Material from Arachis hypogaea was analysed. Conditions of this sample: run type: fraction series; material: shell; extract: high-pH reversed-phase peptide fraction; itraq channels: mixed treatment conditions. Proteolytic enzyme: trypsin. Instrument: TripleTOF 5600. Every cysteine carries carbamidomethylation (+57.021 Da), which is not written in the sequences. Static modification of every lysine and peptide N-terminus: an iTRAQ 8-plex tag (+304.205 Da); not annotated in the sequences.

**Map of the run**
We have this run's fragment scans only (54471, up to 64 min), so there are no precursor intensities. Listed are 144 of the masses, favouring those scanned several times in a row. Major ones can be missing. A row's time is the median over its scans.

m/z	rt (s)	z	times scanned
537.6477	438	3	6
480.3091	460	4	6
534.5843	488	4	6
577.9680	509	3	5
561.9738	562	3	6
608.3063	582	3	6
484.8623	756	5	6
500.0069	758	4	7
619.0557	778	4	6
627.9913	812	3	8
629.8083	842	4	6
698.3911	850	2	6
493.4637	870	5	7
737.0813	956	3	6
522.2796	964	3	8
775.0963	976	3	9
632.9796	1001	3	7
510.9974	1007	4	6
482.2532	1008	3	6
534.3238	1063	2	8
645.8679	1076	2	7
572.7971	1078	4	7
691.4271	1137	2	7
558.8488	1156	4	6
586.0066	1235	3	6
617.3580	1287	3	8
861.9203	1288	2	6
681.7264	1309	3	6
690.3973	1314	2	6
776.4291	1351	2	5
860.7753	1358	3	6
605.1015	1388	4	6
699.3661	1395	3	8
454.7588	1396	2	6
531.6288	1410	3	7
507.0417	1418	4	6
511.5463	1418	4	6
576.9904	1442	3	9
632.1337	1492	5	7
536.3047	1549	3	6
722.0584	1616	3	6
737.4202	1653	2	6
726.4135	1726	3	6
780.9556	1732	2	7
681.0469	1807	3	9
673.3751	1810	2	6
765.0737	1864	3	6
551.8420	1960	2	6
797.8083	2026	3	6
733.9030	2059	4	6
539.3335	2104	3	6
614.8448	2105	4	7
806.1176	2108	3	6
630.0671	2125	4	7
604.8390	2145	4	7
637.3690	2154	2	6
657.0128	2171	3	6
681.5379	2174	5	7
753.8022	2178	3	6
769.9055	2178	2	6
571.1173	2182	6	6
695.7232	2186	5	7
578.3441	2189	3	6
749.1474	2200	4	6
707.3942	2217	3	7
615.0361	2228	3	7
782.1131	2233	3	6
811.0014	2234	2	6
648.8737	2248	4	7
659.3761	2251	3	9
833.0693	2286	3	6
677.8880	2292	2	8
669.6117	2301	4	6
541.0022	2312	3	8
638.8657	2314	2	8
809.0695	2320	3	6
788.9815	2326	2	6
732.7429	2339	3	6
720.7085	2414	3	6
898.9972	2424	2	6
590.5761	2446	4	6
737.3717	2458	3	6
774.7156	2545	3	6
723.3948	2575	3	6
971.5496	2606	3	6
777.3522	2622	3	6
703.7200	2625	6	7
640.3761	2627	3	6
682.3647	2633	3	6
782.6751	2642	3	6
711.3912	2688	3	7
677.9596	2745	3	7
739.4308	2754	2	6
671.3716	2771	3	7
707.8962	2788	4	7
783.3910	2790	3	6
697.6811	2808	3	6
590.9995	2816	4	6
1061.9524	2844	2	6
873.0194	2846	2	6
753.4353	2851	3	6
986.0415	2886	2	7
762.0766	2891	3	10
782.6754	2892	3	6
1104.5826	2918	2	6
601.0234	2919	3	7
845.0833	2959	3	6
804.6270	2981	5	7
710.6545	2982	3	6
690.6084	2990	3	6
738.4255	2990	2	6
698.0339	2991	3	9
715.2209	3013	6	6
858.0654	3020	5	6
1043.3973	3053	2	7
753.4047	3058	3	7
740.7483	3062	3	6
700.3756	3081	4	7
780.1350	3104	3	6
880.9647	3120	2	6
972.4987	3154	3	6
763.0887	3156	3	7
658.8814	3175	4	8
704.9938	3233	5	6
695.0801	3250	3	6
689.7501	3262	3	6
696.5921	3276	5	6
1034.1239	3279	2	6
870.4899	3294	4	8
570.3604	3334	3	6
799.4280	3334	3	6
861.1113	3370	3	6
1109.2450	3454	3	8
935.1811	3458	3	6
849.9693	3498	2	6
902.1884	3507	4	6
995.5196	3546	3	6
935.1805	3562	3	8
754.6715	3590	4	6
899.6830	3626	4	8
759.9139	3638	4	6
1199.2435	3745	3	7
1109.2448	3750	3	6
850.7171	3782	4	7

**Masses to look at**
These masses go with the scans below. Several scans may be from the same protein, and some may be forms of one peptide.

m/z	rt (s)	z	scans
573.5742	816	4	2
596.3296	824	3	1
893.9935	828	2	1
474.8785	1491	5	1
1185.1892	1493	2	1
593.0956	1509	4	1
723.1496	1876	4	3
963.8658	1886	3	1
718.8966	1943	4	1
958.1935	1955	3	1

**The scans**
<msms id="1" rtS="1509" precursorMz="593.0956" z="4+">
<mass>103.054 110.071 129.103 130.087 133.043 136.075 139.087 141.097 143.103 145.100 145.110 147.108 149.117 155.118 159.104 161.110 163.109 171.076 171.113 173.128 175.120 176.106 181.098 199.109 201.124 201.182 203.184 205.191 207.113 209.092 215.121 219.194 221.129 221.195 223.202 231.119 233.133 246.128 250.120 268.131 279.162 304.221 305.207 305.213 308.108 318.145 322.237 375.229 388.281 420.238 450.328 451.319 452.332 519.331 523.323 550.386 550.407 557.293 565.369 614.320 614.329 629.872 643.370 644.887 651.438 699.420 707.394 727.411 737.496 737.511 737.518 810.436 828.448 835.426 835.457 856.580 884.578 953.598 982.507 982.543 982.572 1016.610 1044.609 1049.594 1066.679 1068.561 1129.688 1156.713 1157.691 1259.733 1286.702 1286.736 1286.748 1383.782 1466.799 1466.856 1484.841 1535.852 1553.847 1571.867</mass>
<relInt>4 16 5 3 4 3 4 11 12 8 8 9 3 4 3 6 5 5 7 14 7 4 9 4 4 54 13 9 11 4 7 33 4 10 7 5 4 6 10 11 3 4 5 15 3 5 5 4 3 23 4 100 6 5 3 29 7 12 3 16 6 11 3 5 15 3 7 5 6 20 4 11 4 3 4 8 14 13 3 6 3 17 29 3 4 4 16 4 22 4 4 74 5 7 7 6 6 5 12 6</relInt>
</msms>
Matched peaks: 451.319 [y(1)+] | 550.386 [y(2)+] | 651.438 [y(3)+] | 737.511 [b(1)+] | 884.578 [b(2)+] | 1044.609 [b(3)+] | 1157.691 [b(4)+] | 1286.736 [b(5)+] | 1383.782 [b(6)+] | 1484.841 [b(7)+] | 1571.867 [b(8)+] | 1553.847 [b(8)-H2O+] | 856.580 [a(2)+] | 1016.610 [a(3)+] | 133.043 [imm(C(cam))] | 305.213 [tag ion]
Candidate: KFCLEPTSFTVK, almost certain
From: 33 kDa subunit of oxygen evolving system of photosystem II (Ahy_A07g031238, A0A445C3D7)

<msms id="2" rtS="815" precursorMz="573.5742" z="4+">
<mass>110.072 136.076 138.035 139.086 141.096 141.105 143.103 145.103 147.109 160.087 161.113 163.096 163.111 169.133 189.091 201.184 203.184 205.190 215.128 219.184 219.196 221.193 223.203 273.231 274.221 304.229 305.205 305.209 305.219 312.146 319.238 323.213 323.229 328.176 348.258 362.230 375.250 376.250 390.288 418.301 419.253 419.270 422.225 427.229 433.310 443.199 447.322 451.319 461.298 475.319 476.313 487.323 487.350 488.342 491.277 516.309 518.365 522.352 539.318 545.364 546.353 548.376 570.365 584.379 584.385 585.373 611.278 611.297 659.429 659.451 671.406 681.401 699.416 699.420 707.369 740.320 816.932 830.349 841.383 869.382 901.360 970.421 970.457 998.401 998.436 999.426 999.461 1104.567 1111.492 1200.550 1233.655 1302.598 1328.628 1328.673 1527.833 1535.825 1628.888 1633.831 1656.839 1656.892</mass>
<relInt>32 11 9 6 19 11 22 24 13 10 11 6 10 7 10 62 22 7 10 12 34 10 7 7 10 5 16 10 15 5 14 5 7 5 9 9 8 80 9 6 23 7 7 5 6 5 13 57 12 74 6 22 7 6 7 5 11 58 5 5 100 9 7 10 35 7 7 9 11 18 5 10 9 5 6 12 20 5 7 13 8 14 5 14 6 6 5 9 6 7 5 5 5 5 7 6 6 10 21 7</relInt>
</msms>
Matched peaks: 451.319 [y(1)+] | 522.352 [y(2)+] | 1535.825 [y(12)+] | 816.932 [y(13)++] | 376.250 [b(1)+] | 475.319 [b(2)+] | 546.353 [b(3)+] | 659.429 [b(4)+] | 1527.833 [b(13)+] | 1656.839 [b(14)+] | 433.310 [y(1)-H2O+] | 348.258 [a(1)+] | 447.322 [a(2)+] | 518.365 [a(3)+] | 328.176 [GGRG internal]
Candidate: AVALPAGGRGDEEELAK, almost certain
From: 33 kDa subunit of oxygen evolving system of photosystem II (Ahy_A07g031238, A0A445C3D7)

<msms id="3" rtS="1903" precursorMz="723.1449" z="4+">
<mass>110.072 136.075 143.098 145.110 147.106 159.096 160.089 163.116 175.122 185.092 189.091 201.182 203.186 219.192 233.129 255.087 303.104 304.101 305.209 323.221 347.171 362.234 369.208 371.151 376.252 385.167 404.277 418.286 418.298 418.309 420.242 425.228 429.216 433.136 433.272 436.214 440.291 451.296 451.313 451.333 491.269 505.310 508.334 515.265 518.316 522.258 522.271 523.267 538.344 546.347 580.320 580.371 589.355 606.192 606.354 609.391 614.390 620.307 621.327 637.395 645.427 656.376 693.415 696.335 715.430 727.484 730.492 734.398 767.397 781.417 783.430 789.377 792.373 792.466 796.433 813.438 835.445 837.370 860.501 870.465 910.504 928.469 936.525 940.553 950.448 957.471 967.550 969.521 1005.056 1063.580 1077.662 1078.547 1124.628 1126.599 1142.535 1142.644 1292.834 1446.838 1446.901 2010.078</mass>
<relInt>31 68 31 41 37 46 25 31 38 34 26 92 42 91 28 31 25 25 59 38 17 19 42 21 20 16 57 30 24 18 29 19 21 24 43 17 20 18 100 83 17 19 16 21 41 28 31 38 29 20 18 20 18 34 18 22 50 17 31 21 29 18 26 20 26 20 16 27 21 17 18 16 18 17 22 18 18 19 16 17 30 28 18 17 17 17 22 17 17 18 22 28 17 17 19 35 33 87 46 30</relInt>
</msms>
Matched peaks: 175.122 [y(1)+] | 522.271 [y(4)+] | 621.327 [y(5)+] | 433.272 [b(1)+] | 546.347 [b(2)+] | 645.427 [b(3)+] | 860.501 [b(6)+] | 1292.834 [b(7)+] | 1005.056 [b(14)++] | 1078.547 [y(17)-H2O++] | 1126.599 [b(16)-NH3++] | 136.075 [imm(Y)]
Candidate: QLVASGKPDNFGGEFLVPSYR, highly likely
From: 33 kDa subunit of oxygen evolving system of photosystem II (Ahy_A07g031238, A0A445C3D7)

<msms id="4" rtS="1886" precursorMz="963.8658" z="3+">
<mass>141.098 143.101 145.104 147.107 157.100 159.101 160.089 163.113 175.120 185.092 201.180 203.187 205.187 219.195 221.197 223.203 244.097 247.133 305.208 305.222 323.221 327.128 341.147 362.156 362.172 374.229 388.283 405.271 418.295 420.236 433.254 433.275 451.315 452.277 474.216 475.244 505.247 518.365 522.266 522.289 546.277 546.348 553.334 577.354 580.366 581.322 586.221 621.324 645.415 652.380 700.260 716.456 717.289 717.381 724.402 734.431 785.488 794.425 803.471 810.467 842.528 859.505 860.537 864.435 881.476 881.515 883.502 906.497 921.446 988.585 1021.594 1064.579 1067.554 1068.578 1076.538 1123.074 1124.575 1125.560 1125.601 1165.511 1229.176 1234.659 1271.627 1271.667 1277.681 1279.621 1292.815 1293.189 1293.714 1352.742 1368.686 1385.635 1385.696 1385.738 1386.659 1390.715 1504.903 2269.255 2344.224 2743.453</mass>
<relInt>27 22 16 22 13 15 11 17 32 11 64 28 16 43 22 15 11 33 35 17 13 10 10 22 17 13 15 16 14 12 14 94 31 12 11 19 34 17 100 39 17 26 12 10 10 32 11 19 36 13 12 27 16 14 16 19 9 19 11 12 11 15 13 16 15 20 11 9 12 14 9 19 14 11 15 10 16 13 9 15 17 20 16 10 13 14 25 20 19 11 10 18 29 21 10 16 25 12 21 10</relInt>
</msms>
Same neutral mass as scan 3, at another charge and at about the same time. Shared peaks include that scan's b(1)+, b(2)+, b(3)+, b(7)+, y(1)+, y(4)+ and y(5)+.
Matched peaks: 175.120 [y(1)+] | 522.266 [y(4)+] | 621.324 [y(5)+] | 734.431 [y(6)+] | 881.476 [y(7)+] | 1067.554 [y(9)+] | 1124.575 [y(10)+] | 1271.627 [y(11)+] | 1385.696 [y(12)+] | 1123.074 [y(18)++] | 2344.224 [y(19)+] | 1229.176 [y(20)++] | 433.275 [b(1)+] | 546.348 [b(2)+] | 645.415 [b(3)+] | 716.456 [b(4)+] | 1292.815 [b(7)+] | 1504.903 [b(9)+] | 883.502 [b(11)++] | 2269.255 [b(16)+] | 505.247 [y(4)-NH3+] | 717.381 [y(6)-NH3+] | 785.488 [b(5)-H2O+] | 405.271 [a(1)+] | 518.365 [a(2)+] | 327.128 [PDN internal]
Candidate: QLVASGKPDNFGGEFLVPSYR, almost certain
From: 33 kDa subunit of oxygen evolving system of photosystem II (Ahy_A07g031238, A0A445C3D7)

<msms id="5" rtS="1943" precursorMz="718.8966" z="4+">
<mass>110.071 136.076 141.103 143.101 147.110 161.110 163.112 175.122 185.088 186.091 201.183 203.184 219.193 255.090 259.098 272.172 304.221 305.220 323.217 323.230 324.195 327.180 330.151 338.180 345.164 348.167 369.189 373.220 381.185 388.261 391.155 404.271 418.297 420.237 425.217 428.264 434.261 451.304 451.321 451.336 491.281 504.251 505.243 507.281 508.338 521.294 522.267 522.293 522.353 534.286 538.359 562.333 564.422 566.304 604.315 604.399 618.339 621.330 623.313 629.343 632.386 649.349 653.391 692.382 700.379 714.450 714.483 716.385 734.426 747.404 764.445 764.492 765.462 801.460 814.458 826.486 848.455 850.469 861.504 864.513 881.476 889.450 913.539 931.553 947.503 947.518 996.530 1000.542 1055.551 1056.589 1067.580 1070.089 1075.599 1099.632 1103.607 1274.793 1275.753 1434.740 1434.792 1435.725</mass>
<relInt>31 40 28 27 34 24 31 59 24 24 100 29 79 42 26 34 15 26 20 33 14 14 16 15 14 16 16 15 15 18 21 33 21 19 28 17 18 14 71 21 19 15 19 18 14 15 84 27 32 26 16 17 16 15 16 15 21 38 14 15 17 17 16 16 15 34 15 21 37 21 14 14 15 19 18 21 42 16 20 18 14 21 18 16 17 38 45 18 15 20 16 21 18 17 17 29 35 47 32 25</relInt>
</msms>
Matched peaks: 175.122 [y(1)+] | 338.180 [y(2)+] | 425.217 [y(3)+] | 522.267 [y(4)+] | 621.330 [y(5)+] | 734.426 [y(6)+] | 881.476 [y(7)+] | 534.286 [y(9)++] | 801.460 [b(10)++] | 996.530 [b(14)++] | 1070.089 [b(15)++] | 504.251 [y(4)-H2O+] | 505.243 [y(4)-NH3+] | 604.315 [y(5)-NH3+] | 1274.793 [b(7)-H2O+] | 136.076 [imm(Y)]
Candidate: QLVASGKPDN[-17.0265]FGGEFLVPSYR, less likely
From: 33 kDa subunit of oxygen evolving system of photosystem II (Ahy_A07g031238, A0A445C3D7), if the peptide is right

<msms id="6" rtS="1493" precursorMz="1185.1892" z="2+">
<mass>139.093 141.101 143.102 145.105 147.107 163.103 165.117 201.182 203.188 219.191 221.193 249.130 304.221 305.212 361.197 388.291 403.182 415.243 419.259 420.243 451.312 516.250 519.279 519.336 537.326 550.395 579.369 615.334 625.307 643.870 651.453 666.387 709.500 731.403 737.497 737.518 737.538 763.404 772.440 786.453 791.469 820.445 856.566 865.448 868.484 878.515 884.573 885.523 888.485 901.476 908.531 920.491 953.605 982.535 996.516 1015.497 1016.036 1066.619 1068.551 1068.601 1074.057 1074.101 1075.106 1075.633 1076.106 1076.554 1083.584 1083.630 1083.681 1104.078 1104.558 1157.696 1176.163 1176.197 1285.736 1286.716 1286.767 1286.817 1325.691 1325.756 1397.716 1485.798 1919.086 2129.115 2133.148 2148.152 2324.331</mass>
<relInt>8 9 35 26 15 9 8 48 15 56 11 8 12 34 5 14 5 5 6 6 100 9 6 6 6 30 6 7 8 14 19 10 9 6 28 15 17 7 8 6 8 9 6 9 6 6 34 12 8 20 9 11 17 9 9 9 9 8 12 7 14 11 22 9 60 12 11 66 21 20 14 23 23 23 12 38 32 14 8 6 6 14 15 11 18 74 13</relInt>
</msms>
The same neutral mass as scan 1, at another charge and at about the same time. Shared peaks include that scan's b(1)+, b(2)+, b(4)+, b(5)+, y(1)+ and y(2)+.
Matched peaks: 451.312 [y(1)+] | 550.395 [y(2)+] | 885.523 [y(5)+] | 1083.630 [y(7)+] | 1325.756 [y(9)+] | 1485.798 [y(10)+] | 737.518 [b(1)+] | 884.573 [b(2)+] | 1157.696 [b(4)+] | 1286.716 [b(5)+] | 786.453 [b(8)++] | 1919.086 [b(11)+] | 1066.619 [y(7)-NH3+] | 901.476 [b(10)-H2O++] | 1176.197 [prec-H2O++] | 305.212 [tag ion]
Candidate: KFCLEPTSFTVK, almost certain
From: 33 kDa subunit of oxygen evolving system of photosystem II (Ahy_A07g031238, A0A445C3D7)

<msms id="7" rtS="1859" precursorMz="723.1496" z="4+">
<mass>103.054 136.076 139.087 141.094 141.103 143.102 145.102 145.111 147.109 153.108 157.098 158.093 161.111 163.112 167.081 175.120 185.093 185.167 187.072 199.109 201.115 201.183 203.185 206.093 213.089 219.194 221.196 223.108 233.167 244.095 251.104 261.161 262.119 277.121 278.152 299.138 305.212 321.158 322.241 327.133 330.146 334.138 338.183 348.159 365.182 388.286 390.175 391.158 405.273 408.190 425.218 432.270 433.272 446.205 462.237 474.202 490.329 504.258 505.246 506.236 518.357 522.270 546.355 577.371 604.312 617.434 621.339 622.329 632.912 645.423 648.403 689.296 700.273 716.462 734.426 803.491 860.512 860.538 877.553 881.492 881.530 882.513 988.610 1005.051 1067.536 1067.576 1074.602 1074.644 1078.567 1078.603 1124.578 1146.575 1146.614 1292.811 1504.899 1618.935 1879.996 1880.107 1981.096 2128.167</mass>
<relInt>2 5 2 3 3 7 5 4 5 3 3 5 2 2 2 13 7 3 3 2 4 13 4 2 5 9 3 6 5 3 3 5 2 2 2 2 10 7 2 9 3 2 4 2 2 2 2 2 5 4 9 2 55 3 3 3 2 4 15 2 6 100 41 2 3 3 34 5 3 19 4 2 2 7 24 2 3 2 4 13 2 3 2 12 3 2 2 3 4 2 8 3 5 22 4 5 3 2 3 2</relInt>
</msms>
Same neutral mass as scan 4, at another charge and at about the same time. Recurring here: that scan's b(9)+, y(1)+, y(4)+, y(5)+, y(6)+, y(7)+, y(9)+ and y(10)+.
Matched peaks: 175.120 [y(1)+] | 338.183 [y(2)+] | 425.218 [y(3)+] | 522.270 [y(4)+] | 621.339 [y(5)+] | 734.426 [y(6)+] | 881.492 [y(7)+] | 1067.536 [y(9)+] | 1124.578 [y(10)+] | 433.272 [b(1)+] | 546.355 [b(2)+] | 645.423 [b(3)+] | 716.462 [b(4)+] | 803.491 [b(5)+] | 860.512 [b(6)+] | 1292.811 [b(7)+] | 1504.899 [b(9)+] | 1618.935 [b(10)+] | 1005.051 [b(14)++] | 1078.567 [b(15)++] | 158.093 [y(1)-NH3+] | 321.158 [y(2)-NH3+] | 408.190 [y(3)-NH3+] | 504.258 [y(4)-H2O+] | 505.246 [y(4)-NH3+] | 604.312 [y(5)-NH3+] | 405.273 [a(1)+] | 518.357 [a(2)+] | 617.434 [a(3)+] | 157.098 [PS-CO internal] | 167.081 [PS-H2O internal] | 185.093 [PS internal] | 187.072 [GE internal] | 213.089 [PD internal] | 223.108 [SY-CO internal] | 233.167 [FL-CO internal] | 244.095 [GGE internal] | 251.104 [SY internal] | 261.161 [FL internal] | 262.119 [NF internal] | 277.121 [EF internal] | 327.133 [PDN internal] | 330.146 [PSY-H2O internal] | 334.138 [GEF internal] | 348.159 [PSY internal] | 474.202 [PDNF internal] | 490.329 [GK internal] | 648.403 [ASGK internal] | 136.076 [imm(Y)] | 305.212 [tag ion]
Candidate: QLVASGKPDNFGGEFLVPSYR, almost certain
From: 33 kDa subunit of oxygen evolving system of photosystem II (Ahy_A07g031238, A0A445C3D7)

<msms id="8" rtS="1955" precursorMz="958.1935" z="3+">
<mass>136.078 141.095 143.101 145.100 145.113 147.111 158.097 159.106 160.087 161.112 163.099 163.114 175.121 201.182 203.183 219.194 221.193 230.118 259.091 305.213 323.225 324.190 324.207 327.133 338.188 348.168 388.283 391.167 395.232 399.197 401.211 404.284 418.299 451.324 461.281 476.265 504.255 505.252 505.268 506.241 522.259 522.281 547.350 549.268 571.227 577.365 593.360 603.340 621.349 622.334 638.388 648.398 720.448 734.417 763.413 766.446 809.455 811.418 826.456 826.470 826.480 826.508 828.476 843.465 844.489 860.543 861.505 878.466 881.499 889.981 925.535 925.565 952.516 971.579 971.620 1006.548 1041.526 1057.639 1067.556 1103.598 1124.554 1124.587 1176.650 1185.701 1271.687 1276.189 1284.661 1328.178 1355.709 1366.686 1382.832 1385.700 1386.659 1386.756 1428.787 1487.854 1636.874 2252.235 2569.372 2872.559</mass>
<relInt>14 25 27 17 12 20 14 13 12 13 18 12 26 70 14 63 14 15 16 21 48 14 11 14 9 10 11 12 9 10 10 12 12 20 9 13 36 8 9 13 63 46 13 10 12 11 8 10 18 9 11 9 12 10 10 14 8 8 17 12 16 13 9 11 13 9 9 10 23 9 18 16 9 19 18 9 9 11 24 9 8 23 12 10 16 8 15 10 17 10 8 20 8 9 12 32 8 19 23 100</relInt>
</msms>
Relative to scan 7, this peptide measures about 17.01 Da lighter. The peaks in common include that scan's y(1)+, y(2)+, y(4)+, y(5)+, y(6)+, y(7)+, y(9)+ and y(10)+.
Matched peaks: 175.121 [y(1)+] | 338.188 [y(2)+] | 522.259 [y(4)+] | 621.349 [y(5)+] | 734.417 [y(6)+] | 881.499 [y(7)+] | 1067.556 [y(9)+] | 1124.587 [y(10)+] | 1385.700 [y(12)+] | 638.388 [b(7)++] | 1487.854 [b(9)+] | 2252.235 [b(16)+] | 158.097 [y(1)-NH3+] | 504.255 [y(4)-H2O+] | 505.252 [y(4)-NH3+] | 603.340 [y(5)-H2O+] | 1006.548 [y(15)-H2O++] | 826.456 [b(6)-NH3+] | 952.516 [prec-NH3+++] | 2872.559 [prec+] | 327.133 [PDN internal] | 391.167 [FGGE internal] | 577.365 [SGK internal] | 136.078 [imm(Y)] | 305.213 [tag ion]
Candidate: Q[-17.0265]LVASGKPDNFGGEFLVPSYR, more likely than not
From: 33 kDa subunit of oxygen evolving system of photosystem II (Ahy_A07g031238, A0A445C3D7), if the peptide is right

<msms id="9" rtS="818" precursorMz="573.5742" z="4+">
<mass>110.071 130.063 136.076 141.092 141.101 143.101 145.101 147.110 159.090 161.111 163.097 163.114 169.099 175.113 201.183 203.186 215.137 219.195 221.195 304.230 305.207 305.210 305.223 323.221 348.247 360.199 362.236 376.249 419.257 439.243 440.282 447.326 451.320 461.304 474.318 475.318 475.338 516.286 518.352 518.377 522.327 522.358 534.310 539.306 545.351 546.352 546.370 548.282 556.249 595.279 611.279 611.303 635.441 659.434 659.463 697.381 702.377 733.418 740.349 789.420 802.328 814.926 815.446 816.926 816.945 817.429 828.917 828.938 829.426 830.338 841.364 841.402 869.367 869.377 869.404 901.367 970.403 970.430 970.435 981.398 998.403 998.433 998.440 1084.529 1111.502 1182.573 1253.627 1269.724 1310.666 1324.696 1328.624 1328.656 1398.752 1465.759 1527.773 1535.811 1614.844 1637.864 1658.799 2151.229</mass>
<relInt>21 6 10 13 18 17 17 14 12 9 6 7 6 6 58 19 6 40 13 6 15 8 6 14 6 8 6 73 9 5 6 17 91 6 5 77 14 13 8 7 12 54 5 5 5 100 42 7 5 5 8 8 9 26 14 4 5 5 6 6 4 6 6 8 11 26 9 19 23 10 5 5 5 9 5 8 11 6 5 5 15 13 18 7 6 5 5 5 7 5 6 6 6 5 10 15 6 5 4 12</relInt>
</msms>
Same precursor as scan 2 and at about the same time. Shared peaks include that scan's b(1)+, b(2)+, b(3)+, b(4)+, y(1)+, y(2)+, y(12)+ and y(13)++.
Matched peaks: 451.320 [y(1)+] | 522.358 [y(2)+] | 635.441 [y(3)+] | 1535.811 [y(12)+] | 816.926 [y(13)++] | 376.249 [b(1)+] | 475.318 [b(2)+] | 546.352 [b(3)+] | 659.434 [b(4)+] | 1269.724 [b(11)+] | 1398.752 [b(12)+] | 828.938 [b(14)++] | 1614.844 [y(13)-H2O+] | 447.326 [a(2)+] | 518.352 [a(3)+] | 439.243 [PAGGR internal]
Candidate: AVALPAGGRGDEEELAK, almost certain
From: 33 kDa subunit of oxygen evolving system of photosystem II (Ahy_A07g031238, A0A445C3D7)

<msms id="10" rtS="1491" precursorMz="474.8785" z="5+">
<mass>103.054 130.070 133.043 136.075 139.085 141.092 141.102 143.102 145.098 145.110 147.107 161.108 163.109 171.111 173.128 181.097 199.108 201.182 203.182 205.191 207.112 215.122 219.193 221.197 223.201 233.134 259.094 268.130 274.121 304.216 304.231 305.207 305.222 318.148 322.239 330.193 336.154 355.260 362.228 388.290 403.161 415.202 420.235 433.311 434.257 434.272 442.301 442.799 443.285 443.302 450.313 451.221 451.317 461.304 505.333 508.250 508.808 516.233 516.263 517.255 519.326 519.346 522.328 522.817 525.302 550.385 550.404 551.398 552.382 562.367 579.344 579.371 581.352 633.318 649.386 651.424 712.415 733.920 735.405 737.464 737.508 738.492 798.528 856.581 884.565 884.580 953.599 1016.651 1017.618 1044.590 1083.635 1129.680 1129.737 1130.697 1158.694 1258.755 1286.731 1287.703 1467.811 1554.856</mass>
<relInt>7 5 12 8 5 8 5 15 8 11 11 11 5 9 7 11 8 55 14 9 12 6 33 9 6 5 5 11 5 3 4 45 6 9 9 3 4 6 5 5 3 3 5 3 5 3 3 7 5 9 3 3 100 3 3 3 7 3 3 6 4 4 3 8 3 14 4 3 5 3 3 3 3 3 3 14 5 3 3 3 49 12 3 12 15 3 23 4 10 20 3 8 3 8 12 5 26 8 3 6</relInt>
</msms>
Matched peaks: 451.317 [y(1)+] | 550.385 [y(2)+] | 651.424 [y(3)+] | 1083.635 [y(7)+] | 737.508 [b(1)+] | 884.580 [b(2)+] | 442.799 [b(2)++] | 522.817 [b(3)++] | 579.344 [b(4)++] | 1286.731 [b(5)+] | 434.272 [b(2)-NH3++] | 1467.811 [b(7)-NH3+] | 733.920 [b(7)-H2O++] | 1554.856 [b(8)-NH3+] | 856.581 [a(2)+] | 336.154 [TSF internal] | 403.161 [CLE internal] | 633.318 [PTSFTV internal] | 133.043 [imm(C(cam))] | 443.302 [b(2)++ 13C]
Candidate: KFCLEPTSFTVK picked at isotope +1, almost certain
From: 33 kDa subunit of oxygen evolving system of photosystem II (Ahy_A07g031238, A0A445C3D7)

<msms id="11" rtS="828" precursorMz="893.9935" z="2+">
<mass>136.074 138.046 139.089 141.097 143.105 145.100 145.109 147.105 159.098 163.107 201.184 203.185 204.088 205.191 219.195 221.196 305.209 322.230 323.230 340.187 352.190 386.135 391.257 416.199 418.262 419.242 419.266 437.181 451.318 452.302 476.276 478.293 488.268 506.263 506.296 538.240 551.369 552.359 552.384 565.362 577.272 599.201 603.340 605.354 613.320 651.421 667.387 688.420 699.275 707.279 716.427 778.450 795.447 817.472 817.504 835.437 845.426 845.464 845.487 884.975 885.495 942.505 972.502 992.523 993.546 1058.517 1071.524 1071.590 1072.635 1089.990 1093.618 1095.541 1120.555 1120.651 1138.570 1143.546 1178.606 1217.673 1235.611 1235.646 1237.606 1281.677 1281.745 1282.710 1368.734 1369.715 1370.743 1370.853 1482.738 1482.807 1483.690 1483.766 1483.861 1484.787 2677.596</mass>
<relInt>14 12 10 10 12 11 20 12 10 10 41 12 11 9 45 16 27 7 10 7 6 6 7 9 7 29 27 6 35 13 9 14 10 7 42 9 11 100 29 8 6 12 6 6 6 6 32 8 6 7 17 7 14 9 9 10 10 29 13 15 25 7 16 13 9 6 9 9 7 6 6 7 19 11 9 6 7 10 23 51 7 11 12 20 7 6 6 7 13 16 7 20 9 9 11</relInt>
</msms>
Matched peaks: 451.318 [y(1)+] | 552.359 [y(2)+] | 667.387 [y(3)+] | 795.447 [y(4)+] | 942.505 [y(5)+] | 1281.677 [y(8)+] | 1368.734 [y(9)+] | 506.296 [b(2)+] | 603.340 [b(3)+] | 716.427 [b(4)+] | 845.464 [b(5)+] | 992.523 [b(6)+] | 1235.611 [b(8)+] | 488.268 [b(2)-H2O+] | 391.257 [a(1)+] | 478.293 [a(2)+] | 817.472 [a(5)+] | 884.975 [prec-H2O++] | 885.495 [prec-NH3++] | 340.187 [PLE internal] | 305.209 [tag ion]
Candidate: NSPLEFQN[+0.9840]TK, almost certain
From: 33 kDa subunit of oxygen evolving system of photosystem II (Ahy_A07g031238, A0A445C3D7)

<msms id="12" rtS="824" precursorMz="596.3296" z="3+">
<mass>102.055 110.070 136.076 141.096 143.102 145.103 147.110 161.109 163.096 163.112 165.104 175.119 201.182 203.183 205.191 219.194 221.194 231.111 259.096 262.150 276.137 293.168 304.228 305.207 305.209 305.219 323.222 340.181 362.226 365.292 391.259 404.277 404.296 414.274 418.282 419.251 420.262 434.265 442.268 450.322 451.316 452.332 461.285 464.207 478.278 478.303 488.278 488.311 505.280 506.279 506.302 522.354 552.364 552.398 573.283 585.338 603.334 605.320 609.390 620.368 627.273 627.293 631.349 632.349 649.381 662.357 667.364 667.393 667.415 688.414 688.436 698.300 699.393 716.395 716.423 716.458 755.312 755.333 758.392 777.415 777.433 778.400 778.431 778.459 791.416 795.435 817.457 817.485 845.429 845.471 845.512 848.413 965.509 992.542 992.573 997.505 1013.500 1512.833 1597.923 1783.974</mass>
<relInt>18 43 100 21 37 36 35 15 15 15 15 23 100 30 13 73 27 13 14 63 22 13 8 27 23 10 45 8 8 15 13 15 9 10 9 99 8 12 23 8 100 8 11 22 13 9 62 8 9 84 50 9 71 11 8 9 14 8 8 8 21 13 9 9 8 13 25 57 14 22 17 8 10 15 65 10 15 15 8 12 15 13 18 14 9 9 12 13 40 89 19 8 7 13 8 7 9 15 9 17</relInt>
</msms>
The same neutral mass as scan 11, in a different charge state and at about the same time. Recurring here: that scan's b(3)+, b(4)+, b(5)+, b(6)+, y(1)+, y(2)+ and y(3)+.
Matched peaks: 451.316 [y(1)+] | 552.364 [y(2)+] | 667.393 [y(3)+] | 419.251 [b(1)+] | 506.279 [b(2)+] | 603.334 [b(3)+] | 716.423 [b(4)+] | 845.471 [b(5)+] | 992.542 [b(6)+] | 649.381 [y(3)-H2O+] | 777.433 [y(4)-H2O+] | 778.431 [y(4)-NH3+] | 632.349 [y(8)-H2O++] | 488.278 [b(2)-H2O+] | 585.338 [b(3)-H2O+] | 699.393 [b(4)-NH3+] | 391.259 [a(1)+] | 102.055 [imm(E)] | 305.209 [tag ion]
Candidate: NSPLEFQN[+0.9840]TK, almost certain
From: 33 kDa subunit of oxygen evolving system of photosystem II (Ahy_A07g031238, A0A445C3D7)

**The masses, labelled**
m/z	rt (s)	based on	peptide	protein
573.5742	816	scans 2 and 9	AVALPAGGRGDEEELAK	33 kDa subunit of oxygen evolving system of photosystem II (A0A445C3D7)
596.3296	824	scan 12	NSPLEFQN[+0.9840]TK	33 kDa subunit of oxygen evolving system of photosystem II (A0A445C3D7)
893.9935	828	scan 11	NSPLEFQN[+0.9840]TK	33 kDa subunit of oxygen evolving system of photosystem II (A0A445C3D7)
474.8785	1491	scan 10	KFCLEPTSFTVK picked at isotope +1	33 kDa subunit of oxygen evolving system of photosystem II (A0A445C3D7)
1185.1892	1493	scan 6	KFCLEPTSFTVK	33 kDa subunit of oxygen evolving system of photosystem II (A0A445C3D7)
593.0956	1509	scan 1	KFCLEPTSFTVK	33 kDa subunit of oxygen evolving system of photosystem II (A0A445C3D7)
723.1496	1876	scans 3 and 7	QLVASGKPDNFGGEFLVPSYR	33 kDa subunit of oxygen evolving system of photosystem II (A0A445C3D7)
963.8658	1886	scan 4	QLVASGKPDNFGGEFLVPSYR	33 kDa subunit of oxygen evolving system of photosystem II (A0A445C3D7)
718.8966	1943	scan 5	QLVASGKPDN[-17.0265]FGGEFLVPSYR (only a guess)	33 kDa subunit of oxygen evolving system of photosystem II (A0A445C3D7), if the peptide is right
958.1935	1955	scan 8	Q[-17.0265]LVASGKPDNFGGEFLVPSYR (uncertain)	33 kDa subunit of oxygen evolving system of photosystem II (A0A445C3D7), if the peptide is right

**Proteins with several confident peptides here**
- Scans 1, 2, 3, 4, 6, 7, 9, 10, 11 and 12: 4 peptides of 33 kDa subunit of oxygen evolving system of photosystem II (Ahy_A07g031238, A0A445C3D7). These scans cover residues 338-349, 356-365, 420-440 and 459-475 of its 536 residues. Scans 5 and 8 may belong here too.